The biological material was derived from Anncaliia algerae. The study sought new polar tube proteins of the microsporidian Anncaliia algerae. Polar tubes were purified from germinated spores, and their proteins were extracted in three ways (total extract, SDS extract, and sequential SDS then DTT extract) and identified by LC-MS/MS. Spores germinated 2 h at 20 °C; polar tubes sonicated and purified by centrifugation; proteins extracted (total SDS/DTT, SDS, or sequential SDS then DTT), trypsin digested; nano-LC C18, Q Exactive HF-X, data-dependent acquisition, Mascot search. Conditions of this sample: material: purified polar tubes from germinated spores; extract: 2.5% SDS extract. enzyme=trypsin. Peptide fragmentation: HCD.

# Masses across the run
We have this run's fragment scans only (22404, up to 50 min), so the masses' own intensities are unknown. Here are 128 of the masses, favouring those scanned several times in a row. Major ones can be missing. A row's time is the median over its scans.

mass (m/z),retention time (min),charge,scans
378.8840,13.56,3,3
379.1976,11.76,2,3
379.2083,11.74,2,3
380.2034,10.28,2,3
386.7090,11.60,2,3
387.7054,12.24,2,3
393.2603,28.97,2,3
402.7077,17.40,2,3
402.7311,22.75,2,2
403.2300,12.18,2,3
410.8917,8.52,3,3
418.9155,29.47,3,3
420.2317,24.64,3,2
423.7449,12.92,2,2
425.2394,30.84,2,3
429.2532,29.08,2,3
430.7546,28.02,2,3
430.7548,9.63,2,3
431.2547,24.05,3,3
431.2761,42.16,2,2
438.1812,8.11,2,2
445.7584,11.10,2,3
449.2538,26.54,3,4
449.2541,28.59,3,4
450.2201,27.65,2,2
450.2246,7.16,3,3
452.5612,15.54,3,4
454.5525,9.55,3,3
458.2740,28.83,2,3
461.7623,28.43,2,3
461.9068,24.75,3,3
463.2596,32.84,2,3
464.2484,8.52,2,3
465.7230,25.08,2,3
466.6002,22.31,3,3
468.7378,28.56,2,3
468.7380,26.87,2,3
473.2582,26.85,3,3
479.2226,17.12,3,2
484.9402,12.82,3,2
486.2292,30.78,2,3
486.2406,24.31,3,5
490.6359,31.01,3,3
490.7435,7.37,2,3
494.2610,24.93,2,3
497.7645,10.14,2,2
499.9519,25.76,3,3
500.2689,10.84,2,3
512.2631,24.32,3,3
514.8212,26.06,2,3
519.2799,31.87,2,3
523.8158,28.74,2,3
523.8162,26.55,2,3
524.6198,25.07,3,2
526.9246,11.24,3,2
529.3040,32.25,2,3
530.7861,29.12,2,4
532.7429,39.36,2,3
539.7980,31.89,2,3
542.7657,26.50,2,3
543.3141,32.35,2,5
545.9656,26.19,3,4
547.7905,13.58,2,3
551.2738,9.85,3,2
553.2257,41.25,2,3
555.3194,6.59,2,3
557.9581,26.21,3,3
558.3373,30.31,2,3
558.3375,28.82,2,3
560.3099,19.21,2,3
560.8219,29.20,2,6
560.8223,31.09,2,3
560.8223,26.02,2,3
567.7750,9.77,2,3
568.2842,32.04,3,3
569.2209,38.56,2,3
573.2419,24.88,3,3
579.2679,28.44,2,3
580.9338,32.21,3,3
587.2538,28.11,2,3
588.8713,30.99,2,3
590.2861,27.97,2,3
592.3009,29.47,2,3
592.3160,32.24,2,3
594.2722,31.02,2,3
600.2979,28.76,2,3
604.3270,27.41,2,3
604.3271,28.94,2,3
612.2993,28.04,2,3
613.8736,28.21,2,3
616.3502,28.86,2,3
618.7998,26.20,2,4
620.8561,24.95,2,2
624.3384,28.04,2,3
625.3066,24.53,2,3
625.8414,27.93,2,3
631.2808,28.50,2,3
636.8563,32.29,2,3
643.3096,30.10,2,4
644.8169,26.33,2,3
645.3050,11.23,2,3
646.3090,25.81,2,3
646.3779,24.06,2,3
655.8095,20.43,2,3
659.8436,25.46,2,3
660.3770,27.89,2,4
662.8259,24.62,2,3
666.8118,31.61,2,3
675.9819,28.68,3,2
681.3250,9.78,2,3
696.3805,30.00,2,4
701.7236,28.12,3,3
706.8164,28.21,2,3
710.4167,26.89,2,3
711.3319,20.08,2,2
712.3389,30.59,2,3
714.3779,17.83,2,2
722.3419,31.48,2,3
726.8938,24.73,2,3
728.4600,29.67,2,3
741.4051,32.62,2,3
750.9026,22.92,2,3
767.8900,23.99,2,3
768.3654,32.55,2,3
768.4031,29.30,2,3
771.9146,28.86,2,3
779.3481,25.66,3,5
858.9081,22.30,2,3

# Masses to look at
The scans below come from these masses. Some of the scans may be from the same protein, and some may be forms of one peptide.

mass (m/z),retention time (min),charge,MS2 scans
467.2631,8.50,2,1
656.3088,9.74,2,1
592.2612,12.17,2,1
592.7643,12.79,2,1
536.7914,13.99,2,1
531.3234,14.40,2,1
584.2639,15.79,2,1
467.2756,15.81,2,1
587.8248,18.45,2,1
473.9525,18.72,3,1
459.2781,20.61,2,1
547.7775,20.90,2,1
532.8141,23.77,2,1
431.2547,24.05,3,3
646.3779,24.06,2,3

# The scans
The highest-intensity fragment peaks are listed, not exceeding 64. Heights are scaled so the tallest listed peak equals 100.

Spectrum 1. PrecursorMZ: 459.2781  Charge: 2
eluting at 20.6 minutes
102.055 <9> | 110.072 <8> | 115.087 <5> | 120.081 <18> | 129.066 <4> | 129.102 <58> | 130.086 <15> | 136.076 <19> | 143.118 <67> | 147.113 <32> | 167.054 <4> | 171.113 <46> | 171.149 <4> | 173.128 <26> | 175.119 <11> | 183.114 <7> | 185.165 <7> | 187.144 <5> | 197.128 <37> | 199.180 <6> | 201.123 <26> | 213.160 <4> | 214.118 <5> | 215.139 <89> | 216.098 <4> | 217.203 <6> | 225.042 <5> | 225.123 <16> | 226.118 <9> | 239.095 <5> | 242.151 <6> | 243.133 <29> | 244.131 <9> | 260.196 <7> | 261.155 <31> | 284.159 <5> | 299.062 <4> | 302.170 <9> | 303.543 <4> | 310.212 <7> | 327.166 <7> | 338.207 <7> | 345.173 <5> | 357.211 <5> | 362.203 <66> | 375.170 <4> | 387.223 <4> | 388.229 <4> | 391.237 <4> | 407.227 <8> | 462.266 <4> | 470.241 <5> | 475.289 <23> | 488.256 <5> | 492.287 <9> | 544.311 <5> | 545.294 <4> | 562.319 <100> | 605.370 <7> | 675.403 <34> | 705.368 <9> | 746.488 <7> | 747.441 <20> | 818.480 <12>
Sequences that fit:
1. VAAAITMIK (prob. 0.99)
Protein: 40S ribosomal protein S18 (H312_02434, A0A059EZM4)
What each peak is:
129.102: y1-H2O
130.086: y1-NH3
143.118: a2
147.113: y1
171.113: b2
214.118: int AAA
242.151: b3
260.196: y2
357.211: int AAIT
391.237: y3
492.287: y4
605.370: y5
747.441: y7
818.480: y8

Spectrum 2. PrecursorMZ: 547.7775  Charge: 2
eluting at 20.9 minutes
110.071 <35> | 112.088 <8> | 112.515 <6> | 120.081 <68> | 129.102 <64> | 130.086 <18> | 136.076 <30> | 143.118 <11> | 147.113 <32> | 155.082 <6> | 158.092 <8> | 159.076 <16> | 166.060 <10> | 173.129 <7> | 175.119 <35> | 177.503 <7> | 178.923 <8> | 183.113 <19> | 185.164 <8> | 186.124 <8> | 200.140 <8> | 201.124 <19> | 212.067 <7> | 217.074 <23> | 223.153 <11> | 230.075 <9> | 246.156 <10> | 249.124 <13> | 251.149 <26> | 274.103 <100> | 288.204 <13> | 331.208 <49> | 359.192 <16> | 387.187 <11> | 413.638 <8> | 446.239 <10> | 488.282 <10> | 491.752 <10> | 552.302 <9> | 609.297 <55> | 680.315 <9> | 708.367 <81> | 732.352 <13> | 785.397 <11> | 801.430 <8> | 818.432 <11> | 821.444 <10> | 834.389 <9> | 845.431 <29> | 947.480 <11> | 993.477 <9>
Sequences that fit:
1. TGDIVYDVGR (prob. 0.99)
Protein: Metal-dependent protein hydrolase (H312_01351, A0A059F1Z5)
What each peak is:
112.088: immonium R-NH3
136.076: immonium Y
158.092: y1-NH3
159.076: b2
175.119: y1
274.103: b3
331.208: y3
359.192: a4
387.187: b4
446.239: y4
609.297: y5
708.367: y6
821.444: y7

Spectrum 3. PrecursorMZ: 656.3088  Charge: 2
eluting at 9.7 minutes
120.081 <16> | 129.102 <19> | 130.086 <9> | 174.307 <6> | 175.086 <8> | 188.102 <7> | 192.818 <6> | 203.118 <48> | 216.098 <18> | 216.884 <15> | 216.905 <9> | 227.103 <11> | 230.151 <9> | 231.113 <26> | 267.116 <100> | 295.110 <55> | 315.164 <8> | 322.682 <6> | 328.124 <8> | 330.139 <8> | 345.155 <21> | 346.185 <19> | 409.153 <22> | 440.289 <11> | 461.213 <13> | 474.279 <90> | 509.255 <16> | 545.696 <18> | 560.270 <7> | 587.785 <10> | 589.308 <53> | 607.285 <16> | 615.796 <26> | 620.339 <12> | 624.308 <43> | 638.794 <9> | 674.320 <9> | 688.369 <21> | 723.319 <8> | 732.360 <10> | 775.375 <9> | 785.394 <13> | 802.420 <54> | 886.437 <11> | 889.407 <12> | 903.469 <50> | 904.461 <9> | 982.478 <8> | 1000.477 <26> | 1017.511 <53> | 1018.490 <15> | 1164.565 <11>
Sequences that fit:
1. M(+15.99)FNTNVDGNRK (prob. 0.99)
Protein: 40S ribosomal protein S18 (H312_02434, A0A059EZM4)
What each peak is:
120.081: immonium F
129.102: y1-H2O
130.086: y1-NH3
188.102: int NT-CO
216.098: int NT
231.113: b2-CH4SO
267.116: a2
295.110: b2
315.164: int TNV
330.139: int NTN
345.155: b3-CH4SO
409.153: b3
474.279: y4
509.255: y9^2
589.308: y5
624.308: p-CH4SO^2
688.369: y6
723.319: b6
785.394: y7-NH3
802.420: y7
886.437: y8-NH3
903.469: y8
1000.477: y9-NH3
1017.511: y9
1164.565: y10

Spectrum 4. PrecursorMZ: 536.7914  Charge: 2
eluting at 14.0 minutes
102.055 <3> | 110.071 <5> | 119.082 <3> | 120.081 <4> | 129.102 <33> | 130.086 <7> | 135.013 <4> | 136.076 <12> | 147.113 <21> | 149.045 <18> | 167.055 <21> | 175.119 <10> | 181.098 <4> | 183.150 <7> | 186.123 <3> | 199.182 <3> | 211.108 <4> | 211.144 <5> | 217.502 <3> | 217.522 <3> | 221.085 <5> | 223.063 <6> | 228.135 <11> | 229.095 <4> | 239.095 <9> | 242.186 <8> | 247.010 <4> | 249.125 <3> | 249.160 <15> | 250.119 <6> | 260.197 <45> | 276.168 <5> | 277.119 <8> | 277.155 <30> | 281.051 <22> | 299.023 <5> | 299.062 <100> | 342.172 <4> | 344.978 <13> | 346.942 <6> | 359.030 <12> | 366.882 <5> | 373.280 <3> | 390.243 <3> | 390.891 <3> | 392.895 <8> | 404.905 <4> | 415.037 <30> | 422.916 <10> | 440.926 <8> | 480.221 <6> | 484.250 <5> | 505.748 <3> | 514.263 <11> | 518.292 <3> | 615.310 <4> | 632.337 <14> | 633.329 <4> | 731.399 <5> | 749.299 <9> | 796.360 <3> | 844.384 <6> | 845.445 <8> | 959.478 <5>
Sequences that fit:
1. INNVNLETR (prob. 0.90)
Protein: FHA domain-containing protein (H312_02062, A0A059F096)
What each peak is:
102.055: immonium E
175.119: y1
211.108: b2-NH3
228.135: b2
276.168: y2
342.172: b3
518.292: y4
615.310: y5-NH3
632.337: y5
731.399: y6
845.445: y7
959.478: y8

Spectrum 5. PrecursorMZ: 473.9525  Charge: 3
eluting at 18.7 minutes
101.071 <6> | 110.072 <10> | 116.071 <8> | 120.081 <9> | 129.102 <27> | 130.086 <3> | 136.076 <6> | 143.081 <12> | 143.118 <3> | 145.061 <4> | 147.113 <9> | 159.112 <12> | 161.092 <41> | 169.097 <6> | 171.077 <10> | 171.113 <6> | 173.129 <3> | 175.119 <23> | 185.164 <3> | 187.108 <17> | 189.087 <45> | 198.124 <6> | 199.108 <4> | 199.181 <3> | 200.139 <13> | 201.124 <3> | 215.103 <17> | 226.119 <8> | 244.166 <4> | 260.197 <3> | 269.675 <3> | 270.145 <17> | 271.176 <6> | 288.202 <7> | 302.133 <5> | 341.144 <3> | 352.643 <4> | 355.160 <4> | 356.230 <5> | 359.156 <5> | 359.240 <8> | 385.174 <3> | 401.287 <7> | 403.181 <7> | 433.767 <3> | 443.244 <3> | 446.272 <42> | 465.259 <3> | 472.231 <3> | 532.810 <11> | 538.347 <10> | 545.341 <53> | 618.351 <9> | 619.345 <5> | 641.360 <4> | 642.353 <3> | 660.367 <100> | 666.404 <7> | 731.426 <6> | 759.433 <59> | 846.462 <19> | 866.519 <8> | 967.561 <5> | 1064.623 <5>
Sequences that fit:
1. KNIPTSIQHIIR (prob. 0.99)
Protein: 40S ribosomal protein S18 (H312_02434, A0A059EZM4)
What each peak is:
101.071: immonium Q
110.072: immonium H
175.119: y1
226.119: b2-NH3
269.675: y4^2
271.176: y2-NH3
288.202: y2
356.230: b3
401.287: y3
433.767: y7^2
532.810: y9^2
538.347: y4
641.360: b6
666.404: y5
866.519: y7
967.561: y8
1064.623: y9

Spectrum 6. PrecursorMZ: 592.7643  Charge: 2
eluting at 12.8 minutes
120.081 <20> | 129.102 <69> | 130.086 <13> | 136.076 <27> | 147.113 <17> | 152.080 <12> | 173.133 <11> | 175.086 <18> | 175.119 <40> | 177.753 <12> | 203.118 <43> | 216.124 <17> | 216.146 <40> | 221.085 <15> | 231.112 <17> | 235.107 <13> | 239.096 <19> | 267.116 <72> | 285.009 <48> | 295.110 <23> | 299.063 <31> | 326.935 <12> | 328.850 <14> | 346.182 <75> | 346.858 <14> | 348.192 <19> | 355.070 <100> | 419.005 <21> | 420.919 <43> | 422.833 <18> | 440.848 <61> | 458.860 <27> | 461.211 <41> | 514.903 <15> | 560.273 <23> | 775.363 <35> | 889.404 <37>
Sequences that fit:
1. M(+15.99)FNTNVDGNR at M+1 (prob. 0.99)
Protein: 40S ribosomal protein S18 (H312_02434, A0A059EZM4)
What each peak is:
120.081: immonium F
175.119: y1
231.112: b2-CH4SO
267.116: a2
295.110: b2
346.182: y3
461.211: y4
560.273: y5
775.363: y7
889.404: y8

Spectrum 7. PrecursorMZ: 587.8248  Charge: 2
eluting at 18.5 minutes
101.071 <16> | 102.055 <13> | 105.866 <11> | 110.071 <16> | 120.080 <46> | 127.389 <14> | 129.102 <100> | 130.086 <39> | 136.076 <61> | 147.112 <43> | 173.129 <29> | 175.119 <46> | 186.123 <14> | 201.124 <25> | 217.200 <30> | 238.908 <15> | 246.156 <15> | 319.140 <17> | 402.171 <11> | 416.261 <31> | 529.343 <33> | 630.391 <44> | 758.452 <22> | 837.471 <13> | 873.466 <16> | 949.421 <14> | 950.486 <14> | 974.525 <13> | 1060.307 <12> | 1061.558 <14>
Sequences that fit:
1. LSTDQTLAVAR (prob. 0.99)
Protein: 26S proteasome regulatory subunit 7 homolog (H312_01220, A0A059F2V3)
What each peak is:
101.071: immonium Q
173.129: a2
175.119: y1
201.124: b2
246.156: y2
416.261: y4
529.343: y5
630.391: y6
758.452: y7
974.525: y9
1061.558: y10

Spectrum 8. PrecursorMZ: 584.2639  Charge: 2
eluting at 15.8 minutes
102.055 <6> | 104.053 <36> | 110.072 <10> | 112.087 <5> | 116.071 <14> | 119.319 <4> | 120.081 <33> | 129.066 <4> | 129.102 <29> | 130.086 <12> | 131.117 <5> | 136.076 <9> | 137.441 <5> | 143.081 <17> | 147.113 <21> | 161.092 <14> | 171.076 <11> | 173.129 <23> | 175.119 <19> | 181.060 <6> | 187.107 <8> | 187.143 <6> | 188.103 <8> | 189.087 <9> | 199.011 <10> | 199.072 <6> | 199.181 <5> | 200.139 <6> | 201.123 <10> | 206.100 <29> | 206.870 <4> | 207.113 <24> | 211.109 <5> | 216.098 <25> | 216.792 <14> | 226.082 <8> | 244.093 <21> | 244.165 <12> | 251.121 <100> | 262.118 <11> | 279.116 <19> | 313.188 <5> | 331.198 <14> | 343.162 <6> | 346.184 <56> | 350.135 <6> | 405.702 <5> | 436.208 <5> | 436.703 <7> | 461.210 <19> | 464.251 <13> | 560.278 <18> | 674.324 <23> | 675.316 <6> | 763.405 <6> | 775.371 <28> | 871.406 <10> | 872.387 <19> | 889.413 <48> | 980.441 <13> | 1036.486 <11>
Sequences that fit:
1. MFNTNVDGNR (prob. 0.99)
Protein: 40S ribosomal protein S18 (H312_02434, A0A059EZM4)
What each peak is:
104.053: immonium M
112.087: immonium R-NH3
120.081: immonium F
175.119: y1
188.103: int NT-CO
216.098: int NT
251.121: a2
262.118: int FN
279.116: b2
346.184: y3
436.208: y8-H2O^2
461.210: y4
560.278: y5
674.324: y6
775.371: y7
871.406: y8-H2O
872.387: y8-NH3
889.413: y8
1036.486: y9

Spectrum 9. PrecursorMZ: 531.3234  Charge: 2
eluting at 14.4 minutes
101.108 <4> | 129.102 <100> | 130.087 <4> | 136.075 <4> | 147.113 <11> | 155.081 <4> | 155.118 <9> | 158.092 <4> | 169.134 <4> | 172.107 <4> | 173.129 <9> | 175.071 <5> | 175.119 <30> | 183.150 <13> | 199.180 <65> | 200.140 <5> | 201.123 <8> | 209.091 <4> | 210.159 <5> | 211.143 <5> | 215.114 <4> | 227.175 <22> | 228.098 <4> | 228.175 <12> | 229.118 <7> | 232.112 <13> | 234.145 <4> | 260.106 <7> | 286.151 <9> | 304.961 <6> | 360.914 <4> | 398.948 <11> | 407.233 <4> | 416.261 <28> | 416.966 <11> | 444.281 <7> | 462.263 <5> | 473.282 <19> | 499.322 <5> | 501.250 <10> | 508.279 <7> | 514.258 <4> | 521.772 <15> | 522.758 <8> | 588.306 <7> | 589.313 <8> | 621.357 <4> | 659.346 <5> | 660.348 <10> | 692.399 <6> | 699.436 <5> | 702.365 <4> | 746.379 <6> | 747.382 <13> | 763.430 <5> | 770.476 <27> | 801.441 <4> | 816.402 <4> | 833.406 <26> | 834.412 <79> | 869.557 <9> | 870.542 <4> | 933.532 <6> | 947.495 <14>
Sequences that fit:
1. KVAAAITM(+15.99)IK (prob. 0.90)
Protein: 40S ribosomal protein S18 (H312_02434, A0A059EZM4)
What each peak is:
101.108: a1
129.102: y1-H2O
130.087: y1-NH3
147.113: y1
210.159: b2-H2O
211.143: b2-NH3
228.175: b2
407.233: y3
444.281: y4-CH4SO
499.322: p-CH4SO^2
508.279: y4
621.357: y5
692.399: y6
699.436: y7-CH4SO
763.430: y7
770.476: y8-CH4SO
933.532: y9

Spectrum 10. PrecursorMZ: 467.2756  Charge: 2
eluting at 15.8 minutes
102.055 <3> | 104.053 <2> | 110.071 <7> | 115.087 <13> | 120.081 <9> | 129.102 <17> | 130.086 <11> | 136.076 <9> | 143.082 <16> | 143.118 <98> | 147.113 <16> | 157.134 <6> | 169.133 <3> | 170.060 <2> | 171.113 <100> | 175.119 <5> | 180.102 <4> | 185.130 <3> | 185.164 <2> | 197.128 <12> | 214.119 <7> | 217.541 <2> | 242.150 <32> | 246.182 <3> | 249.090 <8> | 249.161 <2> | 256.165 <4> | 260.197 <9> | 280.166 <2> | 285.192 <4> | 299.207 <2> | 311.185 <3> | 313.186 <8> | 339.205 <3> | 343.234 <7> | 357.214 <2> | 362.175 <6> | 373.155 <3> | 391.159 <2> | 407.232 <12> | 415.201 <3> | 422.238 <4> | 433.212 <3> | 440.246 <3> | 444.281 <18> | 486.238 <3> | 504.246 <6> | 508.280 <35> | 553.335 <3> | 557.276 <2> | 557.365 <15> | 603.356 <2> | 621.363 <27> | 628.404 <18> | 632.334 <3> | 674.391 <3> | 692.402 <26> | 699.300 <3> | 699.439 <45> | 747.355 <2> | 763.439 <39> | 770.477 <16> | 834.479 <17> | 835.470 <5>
Compared with scan 1, the neutral mass is about 16.00 Da heavier. The peaks in common include scan 1's b2, b3, y1 and y2. Shifted by that mass: that scan's y3 to 407.232, y4 to 508.280, y5 to 621.363, y7 to 763.439, y8 to 834.479.
Sequences that fit:
1. VAAAITM(+15.99)IK (prob. 0.99)
Protein: 40S ribosomal protein S18 (H312_02434, A0A059EZM4)
What each peak is:
104.053: immonium M
115.087: int AA-CO
129.102: y1-H2O
130.086: y1-NH3
143.082: int AA
143.118: a2
147.113: y1
157.134: int AI-CO
171.113: b2
185.130: int AI
214.119: int AAA
242.150: b3
249.090: int TM(+15.99)
256.165: int AAI
260.197: y2
285.192: a4
311.185: y5^2
313.186: b4
343.234: y3-CH4SO
357.214: int AAIT
362.175: int ITM(+15.99)
407.232: y3
433.212: int AITM(+15.99)
444.281: y4-CH4SO
508.280: y4
557.365: y5-CH4SO
603.356: y5-H2O
621.363: y5
628.404: y6-CH4SO
674.391: y6-H2O
692.402: y6
699.439: y7-CH4SO
763.439: y7
770.477: y8-CH4SO
834.479: y8

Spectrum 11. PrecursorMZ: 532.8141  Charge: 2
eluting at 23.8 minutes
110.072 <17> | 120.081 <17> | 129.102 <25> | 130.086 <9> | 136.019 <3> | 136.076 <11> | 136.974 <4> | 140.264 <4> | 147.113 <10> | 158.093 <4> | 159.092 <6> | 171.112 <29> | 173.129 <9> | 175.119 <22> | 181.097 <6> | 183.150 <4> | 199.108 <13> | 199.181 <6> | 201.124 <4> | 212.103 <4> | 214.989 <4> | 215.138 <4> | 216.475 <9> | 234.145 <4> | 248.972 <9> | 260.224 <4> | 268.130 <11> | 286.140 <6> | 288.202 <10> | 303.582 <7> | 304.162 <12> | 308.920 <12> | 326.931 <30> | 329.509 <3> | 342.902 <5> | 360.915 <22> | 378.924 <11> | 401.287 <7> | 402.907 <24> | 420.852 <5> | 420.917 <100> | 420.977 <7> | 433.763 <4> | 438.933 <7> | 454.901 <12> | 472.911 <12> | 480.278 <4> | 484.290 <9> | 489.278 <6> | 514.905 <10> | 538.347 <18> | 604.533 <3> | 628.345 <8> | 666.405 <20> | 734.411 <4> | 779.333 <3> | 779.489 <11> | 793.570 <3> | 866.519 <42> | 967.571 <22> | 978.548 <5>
Compared with scan 5, this peptide measures about 355.22 Da lighter. Recurring here: scan 5's y1, y2, y3, y4, y5, y7, y7^2 and y8. Shifted by that mass: that scan's b6 to 286.140 (b3 here).
Sequences that fit:
1. PTSIQHIIR (prob. 0.99)
Protein: 40S ribosomal protein S18 (H312_02434, A0A059EZM4)
What each peak is:
110.072: immonium H
158.093: y1-NH3
171.112: a2
175.119: y1
181.097: b2-H2O
199.108: b2
268.130: b3-H2O
286.140: b3
288.202: y2
401.287: y3
433.763: y7^2
484.290: y8^2
538.347: y4
666.405: y5
779.489: y6
866.519: y7
967.571: y8

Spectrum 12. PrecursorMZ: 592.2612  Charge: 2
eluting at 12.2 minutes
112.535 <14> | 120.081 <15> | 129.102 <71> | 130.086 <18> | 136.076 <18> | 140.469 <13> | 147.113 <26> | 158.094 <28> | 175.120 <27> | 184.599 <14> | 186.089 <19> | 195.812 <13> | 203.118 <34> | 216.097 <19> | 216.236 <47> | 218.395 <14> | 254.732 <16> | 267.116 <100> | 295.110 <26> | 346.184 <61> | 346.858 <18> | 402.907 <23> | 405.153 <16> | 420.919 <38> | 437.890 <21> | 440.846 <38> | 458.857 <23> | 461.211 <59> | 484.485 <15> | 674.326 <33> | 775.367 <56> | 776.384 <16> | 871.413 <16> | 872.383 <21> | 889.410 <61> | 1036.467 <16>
Relative to scan 8, the neutral mass is about 15.99 Da heavier. Recurring here: scan 8's y1, y3, y4, y6, y7, y8 and y9. Shifted by that mass: that scan's b2 to 295.110.
Sequences that fit:
1. M(+15.99)FNTNVDGNR (prob. 0.99)
Protein: 40S ribosomal protein S18 (H312_02434, A0A059EZM4)
What each peak is:
120.081: immonium F
158.094: y1-NH3
175.120: y1
216.097: int NT
267.116: a2
295.110: b2
346.184: y3
461.211: y4
674.326: y6
775.367: y7
871.413: y8-H2O
872.383: y8-NH3
889.410: y8
1036.467: y9

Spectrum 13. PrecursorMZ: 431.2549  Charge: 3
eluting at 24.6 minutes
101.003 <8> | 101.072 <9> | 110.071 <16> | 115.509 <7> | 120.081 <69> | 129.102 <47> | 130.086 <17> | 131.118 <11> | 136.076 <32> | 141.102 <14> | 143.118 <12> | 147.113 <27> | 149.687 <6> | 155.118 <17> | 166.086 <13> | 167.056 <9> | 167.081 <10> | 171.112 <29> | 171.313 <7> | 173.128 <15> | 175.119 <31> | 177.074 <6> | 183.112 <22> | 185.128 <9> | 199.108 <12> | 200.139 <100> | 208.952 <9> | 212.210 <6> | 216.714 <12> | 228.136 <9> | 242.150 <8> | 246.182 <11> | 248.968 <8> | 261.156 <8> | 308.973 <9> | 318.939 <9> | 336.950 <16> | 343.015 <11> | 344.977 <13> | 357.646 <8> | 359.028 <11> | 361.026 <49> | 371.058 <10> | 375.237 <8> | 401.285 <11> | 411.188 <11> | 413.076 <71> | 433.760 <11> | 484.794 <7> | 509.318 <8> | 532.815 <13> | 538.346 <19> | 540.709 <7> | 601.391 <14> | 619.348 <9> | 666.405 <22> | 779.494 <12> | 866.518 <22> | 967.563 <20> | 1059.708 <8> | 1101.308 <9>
Against scan 5, this peptide measures about 128.09 Da lighter. Recurring here: that scan's y1, y3, y4, y5, y7, y7^2, y8 and y9^2. Shifted by that mass: that scan's b3 to 228.136 (b2 here).
Sequences that fit:
1. NIPTSIQHIIR (prob. 0.99)
Protein: 40S ribosomal protein S18 (H312_02434, A0A059EZM4)
What each peak is:
101.072: immonium Q
110.071: immonium H
175.119: y1
200.139: a2
228.136: b2
401.285: y3
433.760: y7^2
532.815: y9^2
538.346: y4
666.405: y5
779.494: y6
866.518: y7
967.563: y8

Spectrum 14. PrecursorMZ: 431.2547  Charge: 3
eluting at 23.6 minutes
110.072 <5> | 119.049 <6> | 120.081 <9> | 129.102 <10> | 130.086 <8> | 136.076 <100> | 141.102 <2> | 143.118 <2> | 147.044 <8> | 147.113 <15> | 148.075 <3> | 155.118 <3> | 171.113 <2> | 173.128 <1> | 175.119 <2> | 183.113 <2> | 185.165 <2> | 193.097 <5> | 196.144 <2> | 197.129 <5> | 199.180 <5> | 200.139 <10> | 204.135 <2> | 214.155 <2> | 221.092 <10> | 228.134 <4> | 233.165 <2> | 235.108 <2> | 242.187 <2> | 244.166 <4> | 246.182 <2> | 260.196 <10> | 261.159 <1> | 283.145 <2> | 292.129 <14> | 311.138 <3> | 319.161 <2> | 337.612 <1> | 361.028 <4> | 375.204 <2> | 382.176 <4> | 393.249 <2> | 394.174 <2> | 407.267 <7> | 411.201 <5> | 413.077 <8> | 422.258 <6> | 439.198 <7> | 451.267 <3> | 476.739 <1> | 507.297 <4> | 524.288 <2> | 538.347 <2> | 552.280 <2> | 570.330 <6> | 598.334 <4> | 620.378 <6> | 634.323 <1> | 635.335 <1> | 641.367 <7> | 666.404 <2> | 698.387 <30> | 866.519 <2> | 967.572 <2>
The same precursor as scan 13. Recurring here: scan 13's b2, y1, y4, y5, y7 and y8.
Sequences that fit:
1. NIPTSIQHIIR (prob. 0.90)
Protein: 40S ribosomal protein S18 (H312_02434, A0A059EZM4)
What each peak is:
110.072: immonium H
175.119: y1
200.139: a2
228.134: b2
538.347: y4
666.404: y5
866.519: y7
967.572: y8

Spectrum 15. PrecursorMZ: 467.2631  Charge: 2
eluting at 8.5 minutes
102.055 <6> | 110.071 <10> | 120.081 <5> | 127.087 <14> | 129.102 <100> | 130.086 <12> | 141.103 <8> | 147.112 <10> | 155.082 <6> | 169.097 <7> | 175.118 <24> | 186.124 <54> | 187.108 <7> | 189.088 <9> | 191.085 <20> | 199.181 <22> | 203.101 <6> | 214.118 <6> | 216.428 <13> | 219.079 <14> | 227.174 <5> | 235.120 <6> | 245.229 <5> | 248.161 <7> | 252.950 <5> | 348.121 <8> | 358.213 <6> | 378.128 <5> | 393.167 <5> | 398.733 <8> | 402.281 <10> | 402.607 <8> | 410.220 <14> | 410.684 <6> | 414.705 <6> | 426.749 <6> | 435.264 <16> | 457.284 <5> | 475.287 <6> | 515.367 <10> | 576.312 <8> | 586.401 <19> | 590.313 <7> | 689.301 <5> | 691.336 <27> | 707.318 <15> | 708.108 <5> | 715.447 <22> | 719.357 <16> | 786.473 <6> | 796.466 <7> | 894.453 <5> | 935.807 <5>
Sequences that fit:
1. M(+15.99)AEAIVKR (prob. 0.95)
Protein: 40S ribosomal protein S18 (H312_02434, A0A059EZM4)
What each peak is:
102.055: immonium E
155.082: b2-CH4SO
175.118: y1
191.085: a2
219.079: b2
348.121: b3
402.281: y3
435.264: p-CH4SO^2
515.367: y4
586.401: y5
715.447: y6
786.473: y7

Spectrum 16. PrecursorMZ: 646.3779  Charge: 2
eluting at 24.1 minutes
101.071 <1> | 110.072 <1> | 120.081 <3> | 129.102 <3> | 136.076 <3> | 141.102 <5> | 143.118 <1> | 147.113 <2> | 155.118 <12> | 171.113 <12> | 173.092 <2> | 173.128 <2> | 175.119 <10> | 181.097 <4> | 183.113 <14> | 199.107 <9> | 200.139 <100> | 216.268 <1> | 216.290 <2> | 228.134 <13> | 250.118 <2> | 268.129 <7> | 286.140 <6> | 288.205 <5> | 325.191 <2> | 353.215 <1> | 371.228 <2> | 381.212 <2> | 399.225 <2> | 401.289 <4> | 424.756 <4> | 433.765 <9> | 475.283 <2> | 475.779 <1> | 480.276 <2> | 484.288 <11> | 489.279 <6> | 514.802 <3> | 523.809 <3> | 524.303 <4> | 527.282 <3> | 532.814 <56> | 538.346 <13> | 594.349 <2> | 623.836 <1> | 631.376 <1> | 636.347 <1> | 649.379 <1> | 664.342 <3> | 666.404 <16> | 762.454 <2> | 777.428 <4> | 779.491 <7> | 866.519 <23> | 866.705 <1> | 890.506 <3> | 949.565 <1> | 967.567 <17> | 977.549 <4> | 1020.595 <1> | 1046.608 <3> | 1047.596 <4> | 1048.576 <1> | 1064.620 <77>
The same neutral mass as scan 14, at another charge and at about the same time. The peaks in common include that scan's b2, y1, y4, y5, y7 and y8.
Sequences that fit:
1. NIPTSIQHIIR (prob. 0.99)
Protein: 40S ribosomal protein S18 (H312_02434, A0A059EZM4)
What each peak is:
101.071: immonium Q
110.072: immonium H
171.113: int PT-CO
175.119: y1
181.097: int PT-H2O
199.107: int PT
200.139: a2
228.134: b2
268.129: int PTS-H2O
286.140: int PTS
288.205: y2
325.191: b3
399.225: int IPTS
401.289: y3
424.756: y7-H2O^2
433.765: y7^2
475.283: y8-H2O^2
475.779: y8-NH3^2
484.288: y8^2
523.809: y9-H2O^2
524.303: y9-NH3^2
527.282: int PTSIQ
532.814: y9^2
538.346: y4
649.379: y5-NH3
664.342: int PTSIQH
666.404: y5
779.491: y6
866.519: y7
949.565: y8-H2O
967.567: y8
1046.608: y9-H2O
1047.596: y9-NH3
1064.620: y9

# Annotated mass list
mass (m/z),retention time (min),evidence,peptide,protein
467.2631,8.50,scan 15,M(+15.99)AEAIVKR,40S ribosomal protein S18 (A0A059EZM4)
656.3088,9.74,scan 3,M(+15.99)FNTNVDGNRK,40S ribosomal protein S18 (A0A059EZM4)
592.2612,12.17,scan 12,M(+15.99)FNTNVDGNR,40S ribosomal protein S18 (A0A059EZM4)
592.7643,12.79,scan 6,M(+15.99)FNTNVDGNR at M+1,40S ribosomal protein S18 (A0A059EZM4)
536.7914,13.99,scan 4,INNVNLETR,FHA domain-containing protein (A0A059F096)
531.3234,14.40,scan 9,KVAAAITM(+15.99)IK,40S ribosomal protein S18 (A0A059EZM4)
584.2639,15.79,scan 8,MFNTNVDGNR,40S ribosomal protein S18 (A0A059EZM4)
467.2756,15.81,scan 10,VAAAITM(+15.99)IK,40S ribosomal protein S18 (A0A059EZM4)
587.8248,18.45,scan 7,LSTDQTLAVAR,26S proteasome regulatory subunit 7 homolog (A0A059F2V3)
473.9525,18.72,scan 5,KNIPTSIQHIIR,40S ribosomal protein S18 (A0A059EZM4)
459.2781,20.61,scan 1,VAAAITMIK,40S ribosomal protein S18 (A0A059EZM4)
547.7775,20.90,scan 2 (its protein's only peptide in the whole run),TGDIVYDVGR,Metal-dependent protein hydrolase (A0A059F1Z5) (rests on one peptide)
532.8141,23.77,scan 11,PTSIQHIIR,40S ribosomal protein S18 (A0A059EZM4)
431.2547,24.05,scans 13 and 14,NIPTSIQHIIR,40S ribosomal protein S18 (A0A059EZM4)
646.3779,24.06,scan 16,NIPTSIQHIIR,40S ribosomal protein S18 (A0A059EZM4)

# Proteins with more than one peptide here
- Scans 1, 3, 5, 6, 8, 9, 10, 11, 12, 13, 14, 15 and 16: 8 peptides of 40S ribosomal protein S18 (H312_02434, A0A059EZM4). These scans cover residues 10-41 and 47-54 of its 159 residues.